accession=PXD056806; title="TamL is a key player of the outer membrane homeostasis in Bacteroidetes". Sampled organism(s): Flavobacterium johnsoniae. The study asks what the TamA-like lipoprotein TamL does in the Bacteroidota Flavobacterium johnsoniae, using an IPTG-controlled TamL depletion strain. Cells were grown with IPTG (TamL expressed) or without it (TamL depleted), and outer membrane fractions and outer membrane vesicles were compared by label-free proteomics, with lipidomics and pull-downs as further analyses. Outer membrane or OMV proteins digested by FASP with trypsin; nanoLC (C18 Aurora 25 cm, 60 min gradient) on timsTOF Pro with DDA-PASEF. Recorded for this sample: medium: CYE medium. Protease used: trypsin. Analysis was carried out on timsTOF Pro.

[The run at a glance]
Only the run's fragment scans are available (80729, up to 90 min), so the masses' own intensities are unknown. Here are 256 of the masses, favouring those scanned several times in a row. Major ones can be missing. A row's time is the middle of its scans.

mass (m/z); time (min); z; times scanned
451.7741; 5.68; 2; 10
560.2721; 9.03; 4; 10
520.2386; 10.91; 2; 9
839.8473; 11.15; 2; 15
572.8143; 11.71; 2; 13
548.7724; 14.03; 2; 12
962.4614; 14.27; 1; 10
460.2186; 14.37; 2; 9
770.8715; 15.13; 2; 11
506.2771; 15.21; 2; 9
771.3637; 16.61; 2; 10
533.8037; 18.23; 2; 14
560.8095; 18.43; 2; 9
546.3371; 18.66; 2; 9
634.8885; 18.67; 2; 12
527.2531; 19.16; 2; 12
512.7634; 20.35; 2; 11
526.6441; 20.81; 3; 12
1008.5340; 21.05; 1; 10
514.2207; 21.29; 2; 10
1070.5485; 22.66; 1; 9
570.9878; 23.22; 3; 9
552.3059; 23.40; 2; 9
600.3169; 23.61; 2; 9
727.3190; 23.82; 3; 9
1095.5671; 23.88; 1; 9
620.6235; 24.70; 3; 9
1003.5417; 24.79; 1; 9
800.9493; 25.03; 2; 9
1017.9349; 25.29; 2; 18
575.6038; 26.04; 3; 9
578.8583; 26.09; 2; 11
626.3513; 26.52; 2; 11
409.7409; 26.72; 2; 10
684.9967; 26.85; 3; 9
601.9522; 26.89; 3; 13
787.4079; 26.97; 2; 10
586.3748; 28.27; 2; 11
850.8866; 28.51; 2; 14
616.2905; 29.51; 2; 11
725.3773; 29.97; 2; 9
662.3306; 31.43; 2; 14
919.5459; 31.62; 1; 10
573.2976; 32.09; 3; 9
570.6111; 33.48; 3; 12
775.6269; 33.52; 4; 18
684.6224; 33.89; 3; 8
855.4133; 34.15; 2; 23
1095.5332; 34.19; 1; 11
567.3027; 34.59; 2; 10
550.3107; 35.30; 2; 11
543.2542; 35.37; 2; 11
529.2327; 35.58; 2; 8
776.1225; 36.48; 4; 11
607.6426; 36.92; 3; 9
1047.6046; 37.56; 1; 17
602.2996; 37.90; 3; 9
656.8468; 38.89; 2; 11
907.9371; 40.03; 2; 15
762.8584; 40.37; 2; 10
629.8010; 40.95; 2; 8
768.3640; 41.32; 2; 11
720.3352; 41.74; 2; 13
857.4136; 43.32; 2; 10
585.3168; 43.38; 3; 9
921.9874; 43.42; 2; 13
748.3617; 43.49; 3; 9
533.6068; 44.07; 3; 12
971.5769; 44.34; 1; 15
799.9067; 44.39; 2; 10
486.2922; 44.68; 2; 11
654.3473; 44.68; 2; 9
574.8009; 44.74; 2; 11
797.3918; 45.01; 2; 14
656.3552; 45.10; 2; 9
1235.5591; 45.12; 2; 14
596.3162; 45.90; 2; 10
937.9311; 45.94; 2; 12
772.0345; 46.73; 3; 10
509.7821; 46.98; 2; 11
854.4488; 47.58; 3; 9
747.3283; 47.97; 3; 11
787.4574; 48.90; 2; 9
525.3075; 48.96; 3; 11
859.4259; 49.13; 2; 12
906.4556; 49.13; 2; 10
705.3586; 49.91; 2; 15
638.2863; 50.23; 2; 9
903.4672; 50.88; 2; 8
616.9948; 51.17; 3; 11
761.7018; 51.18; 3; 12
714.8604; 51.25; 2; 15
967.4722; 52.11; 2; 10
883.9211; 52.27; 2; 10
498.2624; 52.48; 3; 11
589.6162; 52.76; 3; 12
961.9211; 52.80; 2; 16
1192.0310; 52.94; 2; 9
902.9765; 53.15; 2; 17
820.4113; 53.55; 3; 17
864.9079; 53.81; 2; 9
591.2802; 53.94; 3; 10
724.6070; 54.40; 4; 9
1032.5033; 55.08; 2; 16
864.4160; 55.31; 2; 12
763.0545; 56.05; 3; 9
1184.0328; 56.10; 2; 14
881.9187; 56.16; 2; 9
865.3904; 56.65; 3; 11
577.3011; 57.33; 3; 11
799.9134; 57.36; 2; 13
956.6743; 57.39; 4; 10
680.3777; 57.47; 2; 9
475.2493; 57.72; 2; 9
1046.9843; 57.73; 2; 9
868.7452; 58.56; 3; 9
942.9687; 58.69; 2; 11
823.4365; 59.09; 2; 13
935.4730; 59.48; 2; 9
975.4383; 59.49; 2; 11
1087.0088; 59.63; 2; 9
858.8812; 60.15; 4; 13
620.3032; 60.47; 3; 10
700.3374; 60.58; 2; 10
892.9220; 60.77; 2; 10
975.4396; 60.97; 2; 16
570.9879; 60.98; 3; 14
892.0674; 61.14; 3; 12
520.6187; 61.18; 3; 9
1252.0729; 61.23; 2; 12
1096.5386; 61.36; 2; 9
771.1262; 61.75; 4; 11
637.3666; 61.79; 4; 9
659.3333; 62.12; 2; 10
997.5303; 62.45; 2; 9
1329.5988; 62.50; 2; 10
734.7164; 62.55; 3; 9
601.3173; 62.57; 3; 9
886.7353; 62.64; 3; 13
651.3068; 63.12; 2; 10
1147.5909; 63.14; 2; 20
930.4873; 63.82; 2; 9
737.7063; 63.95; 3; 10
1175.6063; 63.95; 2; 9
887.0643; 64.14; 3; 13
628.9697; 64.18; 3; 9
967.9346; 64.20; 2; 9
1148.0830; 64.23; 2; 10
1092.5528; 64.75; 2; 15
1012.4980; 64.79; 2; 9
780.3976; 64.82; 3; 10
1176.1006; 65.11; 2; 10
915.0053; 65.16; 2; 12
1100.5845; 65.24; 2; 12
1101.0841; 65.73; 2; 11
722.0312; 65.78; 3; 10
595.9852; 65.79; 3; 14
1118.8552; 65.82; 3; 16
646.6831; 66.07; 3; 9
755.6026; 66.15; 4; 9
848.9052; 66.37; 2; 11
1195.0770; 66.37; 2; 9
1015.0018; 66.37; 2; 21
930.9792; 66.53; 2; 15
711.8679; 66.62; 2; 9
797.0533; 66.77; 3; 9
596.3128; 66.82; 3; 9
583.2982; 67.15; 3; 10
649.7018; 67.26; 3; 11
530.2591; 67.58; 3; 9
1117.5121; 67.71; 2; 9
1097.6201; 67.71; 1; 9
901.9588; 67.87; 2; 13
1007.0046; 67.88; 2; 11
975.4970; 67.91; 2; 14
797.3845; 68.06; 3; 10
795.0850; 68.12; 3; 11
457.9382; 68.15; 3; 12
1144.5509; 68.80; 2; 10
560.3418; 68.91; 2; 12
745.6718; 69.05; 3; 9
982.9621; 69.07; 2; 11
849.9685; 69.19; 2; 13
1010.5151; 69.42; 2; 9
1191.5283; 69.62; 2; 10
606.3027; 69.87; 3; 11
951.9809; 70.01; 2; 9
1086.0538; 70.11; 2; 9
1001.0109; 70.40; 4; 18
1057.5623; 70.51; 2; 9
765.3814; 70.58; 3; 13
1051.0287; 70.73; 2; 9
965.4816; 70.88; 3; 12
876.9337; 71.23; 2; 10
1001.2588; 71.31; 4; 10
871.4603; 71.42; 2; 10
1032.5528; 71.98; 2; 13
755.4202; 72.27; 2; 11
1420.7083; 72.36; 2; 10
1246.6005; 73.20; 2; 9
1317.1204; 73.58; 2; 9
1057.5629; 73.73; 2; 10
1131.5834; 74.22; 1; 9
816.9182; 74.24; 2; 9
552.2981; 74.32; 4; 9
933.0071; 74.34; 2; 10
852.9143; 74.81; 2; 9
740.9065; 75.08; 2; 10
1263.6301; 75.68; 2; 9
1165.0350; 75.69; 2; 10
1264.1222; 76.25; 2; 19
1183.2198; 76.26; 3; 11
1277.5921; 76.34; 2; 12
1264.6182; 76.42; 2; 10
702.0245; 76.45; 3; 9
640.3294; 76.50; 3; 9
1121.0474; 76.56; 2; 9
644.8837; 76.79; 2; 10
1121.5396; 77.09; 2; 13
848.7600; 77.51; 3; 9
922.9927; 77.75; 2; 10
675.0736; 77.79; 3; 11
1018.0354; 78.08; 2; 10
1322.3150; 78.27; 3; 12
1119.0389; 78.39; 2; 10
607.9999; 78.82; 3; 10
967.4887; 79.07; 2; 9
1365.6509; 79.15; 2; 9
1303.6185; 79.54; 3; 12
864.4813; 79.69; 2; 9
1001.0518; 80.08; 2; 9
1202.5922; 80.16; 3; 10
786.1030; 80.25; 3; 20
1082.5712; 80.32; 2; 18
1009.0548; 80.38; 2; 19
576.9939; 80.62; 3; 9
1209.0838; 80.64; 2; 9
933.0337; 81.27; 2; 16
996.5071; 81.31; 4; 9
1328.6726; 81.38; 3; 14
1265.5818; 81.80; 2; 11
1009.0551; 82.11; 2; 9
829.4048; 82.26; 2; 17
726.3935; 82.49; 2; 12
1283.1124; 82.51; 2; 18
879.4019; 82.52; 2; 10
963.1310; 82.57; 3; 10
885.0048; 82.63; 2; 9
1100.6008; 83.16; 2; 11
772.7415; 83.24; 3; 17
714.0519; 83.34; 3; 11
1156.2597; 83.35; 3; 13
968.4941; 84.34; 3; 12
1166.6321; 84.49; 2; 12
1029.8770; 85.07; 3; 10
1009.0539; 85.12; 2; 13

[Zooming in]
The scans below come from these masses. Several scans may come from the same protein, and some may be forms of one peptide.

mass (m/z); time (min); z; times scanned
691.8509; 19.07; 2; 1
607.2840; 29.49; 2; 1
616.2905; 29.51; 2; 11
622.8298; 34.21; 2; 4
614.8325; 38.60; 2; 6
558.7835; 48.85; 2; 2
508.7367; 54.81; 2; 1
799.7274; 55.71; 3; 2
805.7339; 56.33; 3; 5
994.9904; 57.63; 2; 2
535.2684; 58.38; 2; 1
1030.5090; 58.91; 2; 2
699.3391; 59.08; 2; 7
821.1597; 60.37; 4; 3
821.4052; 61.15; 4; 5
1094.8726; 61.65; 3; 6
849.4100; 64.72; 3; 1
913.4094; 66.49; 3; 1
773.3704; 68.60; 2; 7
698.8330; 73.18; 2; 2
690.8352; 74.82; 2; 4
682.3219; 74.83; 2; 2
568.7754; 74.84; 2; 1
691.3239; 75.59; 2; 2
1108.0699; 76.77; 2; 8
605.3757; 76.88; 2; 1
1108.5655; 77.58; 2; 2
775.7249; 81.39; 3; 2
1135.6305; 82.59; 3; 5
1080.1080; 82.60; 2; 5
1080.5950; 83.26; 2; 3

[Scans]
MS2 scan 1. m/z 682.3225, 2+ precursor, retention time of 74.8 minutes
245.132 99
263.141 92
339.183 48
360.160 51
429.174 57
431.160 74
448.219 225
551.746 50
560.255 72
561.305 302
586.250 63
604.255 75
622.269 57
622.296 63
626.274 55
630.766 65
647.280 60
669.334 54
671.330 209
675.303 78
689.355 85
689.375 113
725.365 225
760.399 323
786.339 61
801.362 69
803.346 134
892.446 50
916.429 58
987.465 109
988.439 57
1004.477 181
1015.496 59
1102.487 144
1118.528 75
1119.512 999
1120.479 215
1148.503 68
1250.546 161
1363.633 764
Peptide candidates:
#1 LMDN(-17.03)FAQLWDK - 0.75
#2 none of these - 0.25
Fragment assignments: y3+ (448.219) | y4+ (561.305) | y5+ (689.355) | y6+ (760.399) | y8+ (1004.477) | y9+ (1119.512) | y9++ (560.255) | y10+ (1250.546) | b2+ (245.132) | b3+ (360.160) | b5+ (604.255) | b7+ (803.346) | b8+ (916.429) | b9+ (1102.487) | y8-NH3+ (987.465) | y9-NH3++ (551.746) | prec+ (1363.633) | DN(-17.03)FA internal (431.160)

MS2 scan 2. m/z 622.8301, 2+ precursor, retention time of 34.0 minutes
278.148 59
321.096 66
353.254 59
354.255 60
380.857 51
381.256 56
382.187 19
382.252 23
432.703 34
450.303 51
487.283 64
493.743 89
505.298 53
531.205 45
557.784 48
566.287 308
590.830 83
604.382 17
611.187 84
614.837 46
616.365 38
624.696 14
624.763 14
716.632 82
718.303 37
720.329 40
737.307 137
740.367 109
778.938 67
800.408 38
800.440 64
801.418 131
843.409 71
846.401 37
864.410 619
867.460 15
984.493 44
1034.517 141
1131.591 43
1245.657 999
Peptide candidates:
#1 LPGIPM(+15.99)DETKK - 0.90
Fragment assignments: y4+ (505.298) | y7+ (864.410) | y7++ (432.703) | y9+ (1034.517) | y10+ (1131.591) | y10++ (566.287) | b4+ (381.256) | b7+ (740.367) | y4-H2O+ (487.283) | y7-H2O+ (846.401) | y10-NH3++ (557.784) | a4+ (353.254) | prec-CH4SO++ (590.830) | PM(+15.99)DETK internal (718.303)

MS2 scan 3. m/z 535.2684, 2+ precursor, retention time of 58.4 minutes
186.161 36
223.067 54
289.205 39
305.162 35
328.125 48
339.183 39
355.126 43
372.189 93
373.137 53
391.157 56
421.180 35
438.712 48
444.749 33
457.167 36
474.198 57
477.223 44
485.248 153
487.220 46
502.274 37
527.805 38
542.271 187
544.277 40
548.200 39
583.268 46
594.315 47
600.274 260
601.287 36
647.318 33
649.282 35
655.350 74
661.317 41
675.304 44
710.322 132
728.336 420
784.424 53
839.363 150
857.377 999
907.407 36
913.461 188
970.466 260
Peptide candidates:
#1 VLEQDFYR - 0.99
Fragment assignments: y3+ (485.248) | y4+ (600.274) | y5+ (728.336) | y6+ (857.377) | y7+ (970.466) | y5-H2O+ (710.322) | y6-H2O+ (839.363) | y7-NH3++ (477.223) | EQD-H2O internal (355.126) | EQD internal (373.137) | QDF internal (391.157)

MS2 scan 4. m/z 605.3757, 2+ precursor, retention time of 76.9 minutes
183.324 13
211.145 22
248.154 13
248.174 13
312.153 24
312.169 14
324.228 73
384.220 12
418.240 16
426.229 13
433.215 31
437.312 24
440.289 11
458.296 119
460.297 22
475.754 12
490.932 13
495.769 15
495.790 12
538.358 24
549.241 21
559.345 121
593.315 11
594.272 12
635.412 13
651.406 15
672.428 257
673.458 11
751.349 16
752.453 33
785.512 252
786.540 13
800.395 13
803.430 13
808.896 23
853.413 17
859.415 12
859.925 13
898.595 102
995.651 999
Peptide candidates:
#1 N(+0.98)VPLILTPLTK - 0.98
Fragment assignments: y4+ (458.296) | y5+ (559.345) | y6+ (672.428) | y7+ (785.512) | y8+ (898.595) | y9+ (995.651) | b3+ (312.153) | b6+ (651.406) | b7+ (752.453) | y4-H2O+ (440.289) | PL internal (211.145) | PLI internal (324.228) | PLIL internal (437.312) | PLILT internal (538.358) | PLILTP internal (635.412)

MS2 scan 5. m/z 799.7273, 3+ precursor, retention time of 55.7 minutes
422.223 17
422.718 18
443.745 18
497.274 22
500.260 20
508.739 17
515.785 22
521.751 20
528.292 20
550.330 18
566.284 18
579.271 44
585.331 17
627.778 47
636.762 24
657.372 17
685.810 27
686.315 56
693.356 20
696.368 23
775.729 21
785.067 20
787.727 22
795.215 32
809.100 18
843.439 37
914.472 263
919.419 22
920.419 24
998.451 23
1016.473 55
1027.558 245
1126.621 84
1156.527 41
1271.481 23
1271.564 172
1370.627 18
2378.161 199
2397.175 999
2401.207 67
Peptide candidates:
#1 KPEAAAQFALVN(-17.03)GTPGGTSSYGYK - 0.40
#2 none of these - 0.60
Fragment assignments: y9+ (919.419) | y10+ (1016.473) | y10++ (508.739) | y13+ (1271.564) | y14+ (1370.627) | y14++ (685.810) | b5+ (497.274) | b7+ (696.368) | b8+ (843.439) | b8++ (422.223) | b9+ (914.472) | b10+ (1027.558) | b11+ (1126.621) | y6-H2O+ (686.315) | y12-H2O+ (1156.527) | prec+ (2397.175) | y9+ isotope (920.419)

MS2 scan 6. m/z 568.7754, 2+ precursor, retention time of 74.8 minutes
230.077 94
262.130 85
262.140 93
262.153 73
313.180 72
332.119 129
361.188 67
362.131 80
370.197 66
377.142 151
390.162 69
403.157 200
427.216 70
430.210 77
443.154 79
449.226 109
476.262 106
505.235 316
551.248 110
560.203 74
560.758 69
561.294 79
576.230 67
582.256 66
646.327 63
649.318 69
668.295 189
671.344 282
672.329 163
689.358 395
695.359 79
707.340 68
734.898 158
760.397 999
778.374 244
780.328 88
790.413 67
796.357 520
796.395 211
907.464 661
Peptide candidates:
#1 DNFAQLWDK - 0.99
Fragment assignments: y2+ (262.140) | y4+ (561.294) | y5+ (689.358) | y6+ (760.397) | y7+ (907.464) | b2+ (230.077) | b3+ (377.142) | y3-H2O+ (430.210) | y5-H2O+ (671.344) | y5-NH3+ (672.329)

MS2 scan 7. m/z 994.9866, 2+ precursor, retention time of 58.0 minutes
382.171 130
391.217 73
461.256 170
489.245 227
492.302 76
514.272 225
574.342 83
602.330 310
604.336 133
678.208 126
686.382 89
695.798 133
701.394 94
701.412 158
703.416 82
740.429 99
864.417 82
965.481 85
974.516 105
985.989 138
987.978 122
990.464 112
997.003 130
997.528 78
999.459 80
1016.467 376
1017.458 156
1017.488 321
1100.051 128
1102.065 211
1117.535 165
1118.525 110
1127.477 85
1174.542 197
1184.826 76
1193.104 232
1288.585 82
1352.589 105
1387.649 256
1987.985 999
Peptide candidates:
#1 AAQFALVNGTPGGTSSYGYK - 0.90
Fragment assignments: y10+ (1016.467) | y12+ (1174.542) | y13+ (1288.585) | y14+ (1387.649) | b5+ (489.245) | b6+ (602.330) | b7+ (701.394) | prec-H2O++ (985.989)

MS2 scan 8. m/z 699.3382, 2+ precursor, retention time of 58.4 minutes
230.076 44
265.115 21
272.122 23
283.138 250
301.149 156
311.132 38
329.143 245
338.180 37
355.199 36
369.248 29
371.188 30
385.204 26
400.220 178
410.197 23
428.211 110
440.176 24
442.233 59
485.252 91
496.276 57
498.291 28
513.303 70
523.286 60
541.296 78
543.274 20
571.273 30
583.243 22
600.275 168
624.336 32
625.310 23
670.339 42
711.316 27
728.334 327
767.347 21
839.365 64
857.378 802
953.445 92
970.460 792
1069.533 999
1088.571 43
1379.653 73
Against scan 3, this peptide measures about 328.14 Da heavier. The peaks in common include that scan's y3+, y4+, y5+, y6+ and y7+.
Peptide candidates:
#1 GDGVVLEQDFYR - 0.99
Fragment assignments: y2+ (338.180) | y3+ (485.252) | y4+ (600.275) | y5+ (728.334) | y6+ (857.378) | y7+ (970.460) | y8+ (1069.533) | b3+ (230.076) | b4+ (329.143) | b5+ (428.211) | b6+ (541.296) | b7+ (670.339) | y4-NH3+ (583.243) | y5-NH3+ (711.316) | y6-H2O+ (839.365) | y7-NH3+ (953.445) | b4-H2O+ (311.132) | b5-H2O+ (410.197) | b6-H2O+ (523.286) | a4+ (301.149) | a5+ (400.220) | a6+ (513.303) | DGV internal (272.122) | GVVL internal (369.248) | LEQ internal (371.188)

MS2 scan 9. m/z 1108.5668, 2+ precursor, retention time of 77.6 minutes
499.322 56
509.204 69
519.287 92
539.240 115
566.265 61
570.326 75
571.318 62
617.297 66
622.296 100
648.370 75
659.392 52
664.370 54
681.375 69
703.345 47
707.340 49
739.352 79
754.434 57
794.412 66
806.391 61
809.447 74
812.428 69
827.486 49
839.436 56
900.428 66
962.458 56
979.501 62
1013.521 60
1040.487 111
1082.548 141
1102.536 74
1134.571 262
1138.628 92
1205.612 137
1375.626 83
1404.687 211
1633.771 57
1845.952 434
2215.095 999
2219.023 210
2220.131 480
Peptide candidates: unknown

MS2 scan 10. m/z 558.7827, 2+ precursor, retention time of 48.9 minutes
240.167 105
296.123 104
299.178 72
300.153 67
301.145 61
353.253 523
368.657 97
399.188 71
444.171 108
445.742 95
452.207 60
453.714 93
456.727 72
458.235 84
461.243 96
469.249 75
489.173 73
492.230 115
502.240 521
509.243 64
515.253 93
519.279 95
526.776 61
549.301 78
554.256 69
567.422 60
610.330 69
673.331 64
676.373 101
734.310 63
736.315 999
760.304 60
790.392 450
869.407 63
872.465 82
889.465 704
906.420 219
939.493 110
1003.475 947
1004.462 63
Relative to scan 2, the neutral mass is about 128.09 Da lighter. Shifted by that mass, divided by the ion's charge: that scan's y7+ to 736.315 (y6+ here), y7++ to 368.657 (y6++ here), y9+ to 906.420 (y8+ here), y10+ to 1003.475 (y9+ here), y10++ to 502.240 (y9++ here).
Peptide candidates:
#1 LPGIPM(+15.99)DETK - 0.99
Fragment assignments: y4+ (492.230) | y6+ (736.315) | y6++ (368.657) | y8+ (906.420) | y8++ (453.714) | y9+ (1003.475) | y9++ (502.240) | b8+ (869.407) | a3+ (240.167)

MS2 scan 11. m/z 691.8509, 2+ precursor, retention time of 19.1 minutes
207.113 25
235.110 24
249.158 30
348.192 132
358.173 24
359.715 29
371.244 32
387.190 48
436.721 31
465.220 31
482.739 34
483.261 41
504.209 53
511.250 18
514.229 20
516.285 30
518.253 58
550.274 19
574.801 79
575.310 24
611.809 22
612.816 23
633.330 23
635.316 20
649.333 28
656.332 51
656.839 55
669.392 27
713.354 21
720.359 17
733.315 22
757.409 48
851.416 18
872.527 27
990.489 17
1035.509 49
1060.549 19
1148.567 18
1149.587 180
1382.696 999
Peptide candidates:
#1 AYLYDNKKPEAA - 0.99
Fragment assignments: y4+ (387.190) | y7+ (757.409) | y8++ (436.721) | y9+ (1035.509) | y9++ (518.253) | y10++ (574.801) | y11++ (656.332) | b2+ (235.110) | b3+ (348.192) | b4+ (511.250) | b10++ (611.809) | a2+ (207.113) | a4+ (483.261) | prec+ (1382.696) | DNK internal (358.173) | y11++ isotope (656.839)

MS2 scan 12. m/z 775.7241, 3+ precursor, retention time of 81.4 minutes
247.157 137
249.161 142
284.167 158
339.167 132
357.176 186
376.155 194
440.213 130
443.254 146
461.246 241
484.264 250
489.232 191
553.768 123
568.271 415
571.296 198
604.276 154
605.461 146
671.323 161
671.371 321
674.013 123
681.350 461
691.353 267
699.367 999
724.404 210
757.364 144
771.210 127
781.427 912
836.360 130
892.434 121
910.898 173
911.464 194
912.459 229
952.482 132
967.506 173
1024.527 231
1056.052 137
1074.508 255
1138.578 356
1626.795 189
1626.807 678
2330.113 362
Peptide candidates:
#1 EAGVTAGLPDYINGWGFMVVTK - 0.90
Fragment assignments: y6+ (724.404) | y7+ (781.427) | y8+ (967.506) | y9+ (1024.527) | y10+ (1138.578) | y14+ (1626.795) | b4+ (357.176) | b8+ (699.367) | b11+ (1074.508) | b4-H2O+ (339.167) | b5-H2O+ (440.213) | b7-H2O+ (568.271) | b8-H2O+ (681.350) | a8+ (671.371) | LPDY internal (489.232)

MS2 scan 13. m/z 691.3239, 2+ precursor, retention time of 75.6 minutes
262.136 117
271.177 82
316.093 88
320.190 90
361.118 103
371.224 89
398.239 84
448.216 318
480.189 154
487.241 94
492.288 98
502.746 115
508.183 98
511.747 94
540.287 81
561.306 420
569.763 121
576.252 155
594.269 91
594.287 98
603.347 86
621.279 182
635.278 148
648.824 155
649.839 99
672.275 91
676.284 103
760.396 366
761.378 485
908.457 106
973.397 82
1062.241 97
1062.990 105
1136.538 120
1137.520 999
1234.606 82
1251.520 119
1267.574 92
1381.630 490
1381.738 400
Peptide candidates:
#1 LMDNFAQ(+0.98)LWDK - 0.95
Fragment assignments: y2+ (262.136) | y3+ (448.216) | y4+ (561.306) | y6+ (761.378) | y7+ (908.457) | y8++ (511.747) | y9+ (1137.520) | b5+ (621.279) | y8-H2O++ (502.746) | y10-NH3+ (1251.520) | MDN internal (361.118) | MDNF internal (508.183)

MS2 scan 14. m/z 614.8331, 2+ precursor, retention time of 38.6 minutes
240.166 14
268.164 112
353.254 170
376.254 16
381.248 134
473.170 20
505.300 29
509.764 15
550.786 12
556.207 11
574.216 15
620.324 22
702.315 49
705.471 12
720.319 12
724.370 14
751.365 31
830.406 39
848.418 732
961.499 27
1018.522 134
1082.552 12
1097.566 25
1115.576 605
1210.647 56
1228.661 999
Relative to scan 2, the neutral mass is about 15.99 Da lighter. Shared peaks include that scan's b4+ and y4+. Shifted by that mass: that scan's b7+ to 724.370, y7+ to 848.418, y9+ to 1018.522, y10+ to 1115.576.
Peptide candidates:
#1 LPGIPMDETKK - 0.99
Fragment assignments: y3+ (376.254) | y4+ (505.300) | y5+ (620.324) | y6+ (751.365) | y7+ (848.418) | y8+ (961.499) | y9+ (1018.522) | y9++ (509.764) | y10+ (1115.576) | b3+ (268.164) | b4+ (381.248) | b7+ (724.370) | b10+ (1082.552) | y7-H2O+ (830.406) | y10-H2O+ (1097.566) | a3+ (240.166) | a4+ (353.254) | prec+ (1228.661) | PMDE internal (473.170) | PMDET internal (574.216) | PMDETK internal (702.315)

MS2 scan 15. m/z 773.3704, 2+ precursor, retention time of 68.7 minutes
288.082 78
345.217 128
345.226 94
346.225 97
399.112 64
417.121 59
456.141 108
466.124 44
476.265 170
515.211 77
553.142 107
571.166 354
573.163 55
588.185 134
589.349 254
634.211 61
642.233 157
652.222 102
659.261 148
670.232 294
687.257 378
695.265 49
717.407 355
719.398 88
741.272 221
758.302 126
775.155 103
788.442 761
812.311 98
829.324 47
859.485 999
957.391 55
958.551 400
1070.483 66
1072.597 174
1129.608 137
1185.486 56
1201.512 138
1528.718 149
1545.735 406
Peptide candidates:
#1 GDDEGNVAAQLMGIR - 0.99
Fragment assignments: y3+ (345.226) | y4+ (476.265) | y5+ (589.349) | y6+ (717.407) | y7+ (788.442) | y8+ (859.485) | y9+ (958.551) | y10+ (1072.597) | y11+ (1129.608) | b3+ (288.082) | b4+ (417.121) | b6+ (588.185) | b7+ (687.257) | b8+ (758.302) | b9+ (829.324) | b10+ (957.391) | b11+ (1070.483) | b12+ (1201.512) | b4-H2O+ (399.112) | b5-H2O+ (456.141) | b6-NH3+ (571.166) | b7-NH3+ (670.232) | b8-NH3+ (741.272) | b9-NH3+ (812.311) | a7+ (659.261) | prec+ (1545.735)

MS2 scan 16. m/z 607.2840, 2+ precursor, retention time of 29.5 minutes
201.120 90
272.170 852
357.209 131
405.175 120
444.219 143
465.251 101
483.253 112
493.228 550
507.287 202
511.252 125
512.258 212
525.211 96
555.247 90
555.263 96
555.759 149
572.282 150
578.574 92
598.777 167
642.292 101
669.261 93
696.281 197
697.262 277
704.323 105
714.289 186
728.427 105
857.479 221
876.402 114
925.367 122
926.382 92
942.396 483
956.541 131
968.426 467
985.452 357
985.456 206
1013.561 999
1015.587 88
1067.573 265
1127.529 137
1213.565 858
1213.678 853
Peptide candidates:
#1 DLQT(-18.01)AMQGDPR - 0.80
#2 none of these - 0.20
Fragment assignments: y2+ (272.170) | y4+ (444.219) | y5+ (572.282) | y9+ (985.452) | y9++ (493.228) | b5+ (511.252) | b6+ (642.292) | b9+ (942.396) | y5-NH3+ (555.247) | y9-NH3+ (968.426) | b9-NH3+ (925.367) | a2+ (201.120) | a5+ (483.253) | prec-NH3++ (598.777) | prec+ (1213.565)

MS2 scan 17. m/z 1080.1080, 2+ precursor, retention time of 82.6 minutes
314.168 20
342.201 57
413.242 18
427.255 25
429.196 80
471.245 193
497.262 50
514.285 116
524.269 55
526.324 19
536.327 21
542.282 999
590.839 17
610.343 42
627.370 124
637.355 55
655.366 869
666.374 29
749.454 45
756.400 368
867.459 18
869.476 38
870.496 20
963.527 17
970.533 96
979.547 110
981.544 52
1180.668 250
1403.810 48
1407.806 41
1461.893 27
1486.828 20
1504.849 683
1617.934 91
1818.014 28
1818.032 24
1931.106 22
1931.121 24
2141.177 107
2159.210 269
Peptide candidates:
#1 DLIEAIPNLPITLPANELGR - 0.99
Fragment assignments: y7+ (756.400) | y8+ (869.476) | y9+ (970.533) | y11+ (1180.668) | y11++ (590.839) | y13+ (1407.806) | y14+ (1504.849) | y15+ (1617.934) | y17+ (1818.014) | y18+ (1931.106) | b3+ (342.201) | b4+ (471.245) | b5+ (542.282) | b6+ (655.366) | b9+ (979.547) | b13+ (1403.810) | y14-H2O+ (1486.828) | b5-H2O+ (524.269) | b6-H2O+ (637.355) | a5+ (514.285) | a6+ (627.370) | prec+ (2159.210) | IEA internal (314.168) | LIEA internal (427.255)

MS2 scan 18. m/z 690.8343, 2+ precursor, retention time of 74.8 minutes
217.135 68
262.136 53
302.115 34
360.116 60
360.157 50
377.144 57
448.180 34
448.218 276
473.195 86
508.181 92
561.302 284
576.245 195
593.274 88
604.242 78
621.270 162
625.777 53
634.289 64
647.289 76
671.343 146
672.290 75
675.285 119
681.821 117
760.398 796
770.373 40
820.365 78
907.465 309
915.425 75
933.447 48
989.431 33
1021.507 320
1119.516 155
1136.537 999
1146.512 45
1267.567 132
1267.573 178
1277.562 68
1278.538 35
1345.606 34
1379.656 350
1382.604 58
Relative to scan 13, this peptide measures about 0.98 Da lighter. The peaks in common include that scan's b5+, y2+, y3+ and y4+. Moved by the same mass: that scan's y6+ to 760.398, y7+ to 907.465, y9+ to 1136.537.
Peptide candidates:
#1 LMDNFAQLWDK - 0.99
Fragment assignments: y2+ (262.136) | y3+ (448.218) | y4+ (561.302) | y6+ (760.398) | y7+ (907.465) | y8+ (1021.507) | y9+ (1136.537) | y10+ (1267.573) | y10++ (634.289) | b3+ (360.157) | b5+ (621.270) | b7+ (820.365) | b8+ (933.447) | b9+ (1119.516) | y5-H2O+ (671.343) | y10-NH3++ (625.777) | b5-NH3+ (604.242) | b6-NH3+ (675.285) | a2+ (217.135) | a5+ (593.274) | prec-H2O++ (681.821) | WD internal (302.115) | DNF internal (377.144) | DNFA internal (448.180) | MDNF internal (508.181)

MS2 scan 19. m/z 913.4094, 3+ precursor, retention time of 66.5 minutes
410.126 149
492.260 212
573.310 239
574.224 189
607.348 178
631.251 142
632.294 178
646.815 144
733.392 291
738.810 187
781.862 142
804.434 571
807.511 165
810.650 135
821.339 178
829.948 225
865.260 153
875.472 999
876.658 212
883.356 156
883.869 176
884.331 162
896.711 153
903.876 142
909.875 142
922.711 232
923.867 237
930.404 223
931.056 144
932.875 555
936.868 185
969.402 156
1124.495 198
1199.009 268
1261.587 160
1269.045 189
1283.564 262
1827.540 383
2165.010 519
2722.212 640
Peptide candidates:
#1 SNADWGNFERGDDEGNVAAQLM(+15.99)GIR - 0.90
Fragment assignments: y4+ (492.260) | y6+ (733.392) | y7+ (804.434) | y8+ (875.472) | y11++ (573.310) | y20+ (2165.010) | b5+ (574.224) | b6+ (631.251) | b17-NH3++ (923.867)

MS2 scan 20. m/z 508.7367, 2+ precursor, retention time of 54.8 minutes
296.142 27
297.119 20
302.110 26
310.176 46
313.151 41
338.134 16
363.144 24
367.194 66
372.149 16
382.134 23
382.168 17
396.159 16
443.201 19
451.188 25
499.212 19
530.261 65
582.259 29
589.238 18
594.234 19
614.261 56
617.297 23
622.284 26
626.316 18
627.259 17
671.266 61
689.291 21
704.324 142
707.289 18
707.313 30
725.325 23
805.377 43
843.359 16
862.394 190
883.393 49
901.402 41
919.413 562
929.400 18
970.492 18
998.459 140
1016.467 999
Peptide candidates:
#1 PGGTSSYGYK - 0.99
Fragment assignments: y2+ (310.176) | y3+ (367.194) | y4+ (530.261) | y5+ (617.297) | y6+ (704.324) | y7+ (805.377) | y8+ (862.394) | y9+ (919.413) | b4+ (313.151) | b8+ (707.289) | y9-H2O+ (901.402) | b5-H2O+ (382.168) | b8-H2O+ (689.291) | prec+ (1016.467) | SSY internal (338.134)

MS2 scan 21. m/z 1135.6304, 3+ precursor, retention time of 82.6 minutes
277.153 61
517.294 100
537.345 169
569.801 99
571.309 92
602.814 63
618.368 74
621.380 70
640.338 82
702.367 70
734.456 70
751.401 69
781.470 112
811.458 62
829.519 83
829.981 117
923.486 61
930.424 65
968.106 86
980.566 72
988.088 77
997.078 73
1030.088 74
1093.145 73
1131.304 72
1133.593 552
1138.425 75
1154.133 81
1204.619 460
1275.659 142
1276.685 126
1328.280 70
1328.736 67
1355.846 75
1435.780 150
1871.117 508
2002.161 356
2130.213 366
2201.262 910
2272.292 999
Peptide candidates:
#1 NVPLILTPLTKEEIPLVMQAAPADVYAQIEK - 0.90
Fragment assignments: y4+ (517.294) | y6+ (751.401) | y10+ (1133.593) | y11+ (1204.619) | y11++ (602.814) | y12+ (1275.659) | y13++ (702.367) | b5+ (537.345) | b14++ (781.470) | b15++ (829.981) | b17+ (1871.117) | b18+ (2002.161) | b19+ (2130.213) | b20+ (2201.262) | b21+ (2272.292) | y5-NH3+ (571.309) | b7-NH3+ (734.456) | b27-H2O++ (1435.780)

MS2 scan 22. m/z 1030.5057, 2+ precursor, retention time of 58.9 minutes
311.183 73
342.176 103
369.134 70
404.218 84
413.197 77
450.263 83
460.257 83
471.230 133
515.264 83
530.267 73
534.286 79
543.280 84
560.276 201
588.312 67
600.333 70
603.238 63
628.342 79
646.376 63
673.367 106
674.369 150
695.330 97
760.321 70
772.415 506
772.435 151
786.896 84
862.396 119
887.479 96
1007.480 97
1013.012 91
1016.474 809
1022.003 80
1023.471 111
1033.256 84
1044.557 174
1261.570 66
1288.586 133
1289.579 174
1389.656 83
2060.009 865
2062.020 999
Against scan 7, the neutral mass is about 71.04 Da heavier. Shared peaks include that scan's y10+ and y13+. Moved by the same mass: scan 7's b5+ to 560.276 (b6+ here), b6+ to 673.367 (b7+ here), b7+ to 772.435 (b8+ here).
Peptide candidates:
#1 AAAQFALVNGTPGGTSSYGYK - 0.90
Fragment assignments: y4+ (530.267) | y8+ (862.396) | y10+ (1016.474) | y13+ (1288.586) | b4+ (342.176) | b6+ (560.276) | b7+ (673.367) | b8+ (772.435) | b11+ (1044.557) | b5-H2O+ (471.230) | prec-NH3++ (1022.003) | prec+ (2060.009) | QFAL internal (460.257) | y13+ isotope (1289.579)

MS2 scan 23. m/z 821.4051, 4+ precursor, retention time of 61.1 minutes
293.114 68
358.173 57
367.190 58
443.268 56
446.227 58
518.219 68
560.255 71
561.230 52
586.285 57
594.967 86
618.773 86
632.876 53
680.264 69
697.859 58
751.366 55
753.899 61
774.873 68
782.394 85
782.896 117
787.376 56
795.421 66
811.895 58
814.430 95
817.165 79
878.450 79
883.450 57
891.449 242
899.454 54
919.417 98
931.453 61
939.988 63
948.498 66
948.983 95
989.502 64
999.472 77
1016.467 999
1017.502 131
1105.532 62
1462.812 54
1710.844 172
Peptide candidates:
#1 AYLYDNKKPEAAAQFALVN(+0.98)GTPGGTSSYGYK - 0.50
#2 none of these - 0.50
Fragment assignments: y9+ (919.417) | y10+ (1016.467) | y15++ (751.366) | b14++ (782.394) | b15+ (1710.844) | b16++ (891.449) | DNK internal (358.173) | b14++ isotope (782.896)

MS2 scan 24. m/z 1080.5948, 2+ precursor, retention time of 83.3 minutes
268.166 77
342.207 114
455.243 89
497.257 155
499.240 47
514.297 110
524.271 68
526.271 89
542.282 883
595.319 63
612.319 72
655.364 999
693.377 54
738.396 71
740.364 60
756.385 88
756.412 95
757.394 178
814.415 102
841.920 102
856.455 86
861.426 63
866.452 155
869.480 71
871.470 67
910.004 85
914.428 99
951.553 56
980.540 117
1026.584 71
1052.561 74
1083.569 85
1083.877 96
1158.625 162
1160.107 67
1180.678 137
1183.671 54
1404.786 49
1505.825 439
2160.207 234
Against scan 17, the neutral mass is about 0.97 Da heavier. Shared peaks include that scan's b3+, b5+, b6+, y7+, y8+ and y11+. Shifted by that mass: that scan's b9+ to 980.540, b13+ to 1404.786, y14+ to 1505.825.
Peptide candidates:
#1 DLIEAIPN(+0.98)LPITLPANELGR - 0.75
#2 none of these - 0.25
Fragment assignments: y7+ (756.412) | y8+ (869.480) | y11+ (1180.678) | y14+ (1505.825) | y17++ (910.004) | b3+ (342.207) | b5+ (542.282) | b6+ (655.364) | b9+ (980.540) | b13+ (1404.786) | y7-H2O+ (738.396) | b5-H2O+ (524.271) | prec+ (2160.207)

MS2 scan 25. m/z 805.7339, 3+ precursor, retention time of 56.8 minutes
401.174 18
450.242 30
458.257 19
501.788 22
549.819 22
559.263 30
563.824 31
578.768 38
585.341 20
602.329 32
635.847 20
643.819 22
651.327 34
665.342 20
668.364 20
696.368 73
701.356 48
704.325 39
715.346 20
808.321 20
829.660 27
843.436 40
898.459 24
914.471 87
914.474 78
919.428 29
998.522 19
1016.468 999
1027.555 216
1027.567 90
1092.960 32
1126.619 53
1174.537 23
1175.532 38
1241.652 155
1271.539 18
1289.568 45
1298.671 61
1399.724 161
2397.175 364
Peptide candidates:
#1 KPEAAAQFALVN(+0.98)GTPGGTSSYGYK - 0.90
Fragment assignments: y6+ (704.325) | y10+ (1016.468) | y11++ (559.263) | y12+ (1174.537) | y13+ (1289.568) | b7+ (696.368) | b8+ (843.436) | b9+ (914.474) | b10+ (1027.555) | b11+ (1126.619) | b12+ (1241.652) | b13+ (1298.671) | b14+ (1399.724) | y12-H2O++ (578.768)

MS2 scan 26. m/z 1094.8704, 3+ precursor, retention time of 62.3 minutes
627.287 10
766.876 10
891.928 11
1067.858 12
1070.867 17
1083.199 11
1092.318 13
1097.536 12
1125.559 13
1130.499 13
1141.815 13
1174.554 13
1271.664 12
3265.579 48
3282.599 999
Peptide candidates:
#1 AYLYDN(+0.98)KKPEAAAQFALVNGTPGGTSSYGYK - 0.25
#2 AYLYDNKKPEAAAQFALVN(+0.98)GTPGGTSSYGYK - 0.15
#3 AYLYDNKKPEAAAQ(+0.98)FALVNGTPGGTSSYGYK - 0.10
#4 none of these - 0.50
The peaks do not settle the modification site.
Fragment assignments for the first candidate: y12+ (1174.554) | y25++ (1271.664) | b16++ (891.928) | b21-NH3++ (1125.559) | prec+ (3282.599)

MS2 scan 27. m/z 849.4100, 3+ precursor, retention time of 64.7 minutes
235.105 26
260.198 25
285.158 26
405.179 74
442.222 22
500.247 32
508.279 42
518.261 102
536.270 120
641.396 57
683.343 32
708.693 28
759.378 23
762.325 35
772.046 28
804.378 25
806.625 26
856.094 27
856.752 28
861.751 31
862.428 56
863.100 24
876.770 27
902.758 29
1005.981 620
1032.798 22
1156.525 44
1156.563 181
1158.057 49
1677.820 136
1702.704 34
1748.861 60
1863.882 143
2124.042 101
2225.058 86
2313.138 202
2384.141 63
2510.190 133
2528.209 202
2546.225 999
Peptide candidates:
#1 YASTIFDAGTYRGTGNDDPNGLLK - 0.90
Fragment assignments: y2+ (260.198) | y6+ (641.396) | y16+ (1677.820) | y17+ (1748.861) | y18+ (1863.882) | y19++ (1005.981) | y20+ (2124.042) | y21+ (2225.058) | y22++ (1156.563) | b2+ (235.105) | b5+ (536.270) | b6+ (683.343) | b4-H2O+ (405.179) | b5-H2O+ (518.261) | a5+ (508.279) | prec+ (2546.225) | NGL internal (285.158)

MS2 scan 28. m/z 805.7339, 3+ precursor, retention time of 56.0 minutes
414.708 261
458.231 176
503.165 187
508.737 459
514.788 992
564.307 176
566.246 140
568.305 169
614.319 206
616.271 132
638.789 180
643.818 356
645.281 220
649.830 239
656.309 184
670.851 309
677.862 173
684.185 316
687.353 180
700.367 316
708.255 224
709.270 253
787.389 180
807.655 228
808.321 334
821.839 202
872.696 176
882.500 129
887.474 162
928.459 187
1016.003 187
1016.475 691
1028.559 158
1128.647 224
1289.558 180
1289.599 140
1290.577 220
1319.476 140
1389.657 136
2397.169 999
Peptide candidates:
#1 KPEAAAQFALVN(+0.98)GTPGGTSSYGYK - 0.45
#2 KPEAAAQ(+0.98)FALVNGTPGGTSSYGYK - 0.10
#3 none of these - 0.45
The peaks do not settle the modification site.
Fragment assignments for the first candidate: y10+ (1016.475) | y10++ (508.737) | y13+ (1289.558) | y13++ (645.281) | b6+ (568.305) | b13++ (649.830) | b14++ (700.367) | b21-H2O++ (1016.003)

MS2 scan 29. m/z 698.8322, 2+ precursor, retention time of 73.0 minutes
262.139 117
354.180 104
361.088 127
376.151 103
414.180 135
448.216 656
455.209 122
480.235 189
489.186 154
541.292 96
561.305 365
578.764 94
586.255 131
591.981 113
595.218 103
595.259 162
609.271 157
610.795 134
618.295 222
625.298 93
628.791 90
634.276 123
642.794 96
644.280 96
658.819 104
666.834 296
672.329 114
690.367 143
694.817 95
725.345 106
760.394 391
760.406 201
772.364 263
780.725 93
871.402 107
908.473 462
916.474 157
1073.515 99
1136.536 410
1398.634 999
Compared with scan 18, the neutral mass is about 16.00 Da heavier. The peaks in common include that scan's y2+, y3+, y4+, y6+ and y9+. Shifted by that mass: that scan's b3+ to 376.151.
Peptide candidates:
#1 LM(+15.99)DNFAQLWDK - 0.99
Fragment assignments: y2+ (262.139) | y3+ (448.216) | y4+ (561.305) | y6+ (760.394) | y9+ (1136.536) | b3+ (376.151) | y5-NH3+ (672.329) | b7-CH4SO+ (772.364) | prec-CH4SO++ (666.834)

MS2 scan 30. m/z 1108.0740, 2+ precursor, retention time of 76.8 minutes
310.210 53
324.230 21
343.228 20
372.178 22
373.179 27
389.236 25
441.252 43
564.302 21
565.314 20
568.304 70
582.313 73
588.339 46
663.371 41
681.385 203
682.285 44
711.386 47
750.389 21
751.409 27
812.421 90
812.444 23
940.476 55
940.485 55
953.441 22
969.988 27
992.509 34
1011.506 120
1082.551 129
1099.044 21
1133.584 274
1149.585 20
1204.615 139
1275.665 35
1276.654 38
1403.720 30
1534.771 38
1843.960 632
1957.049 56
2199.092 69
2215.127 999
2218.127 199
Against scan 21, this peptide measures about 1189.74 Da lighter. Recurring here: that scan's y6+, y10+, y11+ and y12+. Moved by the same mass: that scan's b17+ to 681.385 (b6+ here), b18+ to 812.421 (b7+ here), b19+ to 940.485 (b8+ here), b20+ to 1011.506 (b9+ here), b21+ to 1082.551 (b10+ here).
Peptide candidates:
#1 EEIPLVMQAAPADVYAQIEK - 0.99
Fragment assignments: y3+ (389.236) | y5+ (588.339) | y6+ (751.409) | y10+ (1133.584) | y11+ (1204.615) | y12+ (1275.665) | y13+ (1403.720) | y14+ (1534.771) | y17+ (1843.960) | y18+ (1957.049) | b3+ (372.178) | b5+ (582.313) | b6+ (681.385) | b7+ (812.421) | b8+ (940.485) | b9+ (1011.506) | b10+ (1082.551) | b5-H2O+ (564.302) | b6-H2O+ (663.371) | prec-H2O++ (1099.044) | prec+ (2215.127) | IPL internal (324.230) | PLVM internal (441.252)

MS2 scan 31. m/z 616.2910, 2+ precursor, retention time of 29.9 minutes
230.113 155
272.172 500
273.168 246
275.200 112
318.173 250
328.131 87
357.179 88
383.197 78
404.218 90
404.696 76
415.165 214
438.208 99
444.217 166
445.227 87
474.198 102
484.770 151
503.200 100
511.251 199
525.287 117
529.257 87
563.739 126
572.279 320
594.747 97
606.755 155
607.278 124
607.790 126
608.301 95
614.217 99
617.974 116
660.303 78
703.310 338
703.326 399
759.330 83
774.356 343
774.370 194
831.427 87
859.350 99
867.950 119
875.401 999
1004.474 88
Peptide candidates:
#1 DLQTAMQGDPR - 0.99
Fragment assignments: y2+ (272.172) | y4+ (444.217) | y5+ (572.279) | y6+ (703.326) | y7+ (774.356) | y8+ (875.401) | y8++ (438.208) | b3+ (357.179) | b5+ (529.257) | b6+ (660.303) | b5-H2O+ (511.251) | prec-H2O++ (607.278) | QT internal (230.113)

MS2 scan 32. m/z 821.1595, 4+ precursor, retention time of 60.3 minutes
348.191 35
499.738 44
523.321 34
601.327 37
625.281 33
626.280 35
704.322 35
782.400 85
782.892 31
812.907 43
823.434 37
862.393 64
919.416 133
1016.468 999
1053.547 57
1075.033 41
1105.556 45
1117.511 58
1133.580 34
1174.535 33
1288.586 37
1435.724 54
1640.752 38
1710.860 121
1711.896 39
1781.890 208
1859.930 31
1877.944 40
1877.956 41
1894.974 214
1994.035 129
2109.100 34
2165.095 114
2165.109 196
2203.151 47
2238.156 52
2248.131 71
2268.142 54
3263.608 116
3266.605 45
Compared with scan 22, this peptide measures about 1221.61 Da heavier. Recurring here: scan 22's y8+, y10+ and y13+. Shifted by that mass: that scan's b6+ to 1781.890 (b16+ here), b7+ to 1894.974 (b17+ here), b8+ to 1994.035 (b18+ here).
Peptide candidates:
#1 AYLYDNKKPEAAAQFALVNGTPGGTSSYGYK - 0.90
Fragment assignments: y6+ (704.322) | y8+ (862.393) | y9+ (919.416) | y10+ (1016.468) | y11+ (1117.511) | y12+ (1174.535) | y13+ (1288.586) | b3+ (348.191) | b5+ (626.280) | b13+ (1435.724) | b14++ (782.400) | b15+ (1710.860) | b16+ (1781.890) | b17+ (1894.974) | b18+ (1994.035) | b20+ (2165.109) | b21++ (1133.580) | y10-H2O++ (499.738) | b17-NH3+ (1877.944) | b21-H2O+ (2248.131)

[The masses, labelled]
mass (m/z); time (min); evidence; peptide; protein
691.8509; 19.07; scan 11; AYLYDNKKPEAA; Starch-binding associating with outer membrane (A0A1M5GES7)
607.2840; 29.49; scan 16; DLQT(-18.01)AMQGDPR (uncertain); Starch-binding associating with outer membrane (A0A1M5GES7), if the peptide is right
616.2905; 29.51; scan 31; DLQTAMQGDPR; Starch-binding associating with outer membrane (A0A1M5GES7)
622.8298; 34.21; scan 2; LPGIPM(+15.99)DETKK; Starch-binding associating with outer membrane (A0A1M5GES7)
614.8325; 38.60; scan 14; LPGIPMDETKK; Starch-binding associating with outer membrane (A0A1M5GES7)
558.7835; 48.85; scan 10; LPGIPM(+15.99)DETK; Starch-binding associating with outer membrane (A0A1M5GES7)
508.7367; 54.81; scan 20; PGGTSSYGYK; Starch-binding associating with outer membrane (A0A1M5GES7)
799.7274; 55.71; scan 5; KPEAAAQFALVN(-17.03)GTPGGTSSYGYK (only a guess); Starch-binding associating with outer membrane (A0A1M5GES7), if the peptide is right
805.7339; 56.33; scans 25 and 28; KPEAAAQFALVN(+0.98)GTPGGTSSYGYK; Starch-binding associating with outer membrane (A0A1M5GES7)
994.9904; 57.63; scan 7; AAQFALVNGTPGGTSSYGYK; Starch-binding associating with outer membrane (A0A1M5GES7)
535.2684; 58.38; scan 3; VLEQDFYR; Starch-binding associating with outer membrane (A0A1M5GES7)
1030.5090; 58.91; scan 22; AAAQFALVNGTPGGTSSYGYK; Starch-binding associating with outer membrane (A0A1M5GES7)
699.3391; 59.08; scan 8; GDGVVLEQDFYR; Starch-binding associating with outer membrane (A0A1M5GES7)
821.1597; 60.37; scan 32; AYLYDNKKPEAAAQFALVNGTPGGTSSYGYK; Starch-binding associating with outer membrane (A0A1M5GES7)
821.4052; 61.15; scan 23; AYLYDNKKPEAAAQFALVN(+0.98)GTPGGTSSYGYK (uncertain); Starch-binding associating with outer membrane (A0A1M5GES7), if the peptide is right
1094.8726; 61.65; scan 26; AYLYDN(+0.98)KKPEAAAQFALVNGTPGGTSSYGYK (only a guess); Starch-binding associating with outer membrane (A0A1M5GES7), if the peptide is right
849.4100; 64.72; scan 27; YASTIFDAGTYRGTGNDDPNGLLK; Starch-binding associating with outer membrane (A0A1M5GES7)
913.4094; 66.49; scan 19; SNADWGNFERGDDEGNVAAQLM(+15.99)GIR; Starch-binding associating with outer membrane (A0A1M5GES7)
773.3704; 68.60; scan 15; GDDEGNVAAQLMGIR; Starch-binding associating with outer membrane (A0A1M5GES7)
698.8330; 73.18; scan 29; LM(+15.99)DNFAQLWDK; Starch-binding associating with outer membrane (A0A1M5GES7)
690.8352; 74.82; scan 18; LMDNFAQLWDK; Starch-binding associating with outer membrane (A0A1M5GES7)
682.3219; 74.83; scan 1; LMDN(-17.03)FAQLWDK (uncertain); Starch-binding associating with outer membrane (A0A1M5GES7), if the peptide is right
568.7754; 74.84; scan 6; DNFAQLWDK; Starch-binding associating with outer membrane (A0A1M5GES7)
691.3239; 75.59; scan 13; LMDNFAQ(+0.98)LWDK; Starch-binding associating with outer membrane (A0A1M5GES7)
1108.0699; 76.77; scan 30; EEIPLVMQAAPADVYAQIEK; Starch-binding associating with outer membrane (A0A1M5GES7)
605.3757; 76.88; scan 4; N(+0.98)VPLILTPLTK; Starch-binding associating with outer membrane (A0A1M5GES7)
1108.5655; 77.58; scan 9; unknown; -
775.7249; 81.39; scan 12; EAGVTAGLPDYINGWGFMVVTK; Starch-binding associating with outer membrane (A0A1M5GES7)
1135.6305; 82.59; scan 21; NVPLILTPLTKEEIPLVMQAAPADVYAQIEK; Starch-binding associating with outer membrane (A0A1M5GES7)
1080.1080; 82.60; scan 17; DLIEAIPNLPITLPANELGR; Starch-binding associating with outer membrane (A0A1M5GES7)
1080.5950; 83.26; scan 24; DLIEAIPN(+0.98)LPITLPANELGR (uncertain); Starch-binding associating with outer membrane (A0A1M5GES7), if the peptide is right

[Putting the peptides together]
- Scans 2, 3, 4, 6, 7, 8, 10, 11, 12, 13, 14, 15, 17, 18, 19, 20, 21, 22, 25, 27, 29, 30, 31 and 32: 21 peptides of Starch-binding associating with outer membrane (SAMN05444388_101373, A0A1M5GES7). These scans cover residues 32-43, 129-139, 163-213, 226-267, 285-309 and 315-371 of its 511 residues. Scans 1, 5, 16, 23, 24, 26 and 28 may belong here too.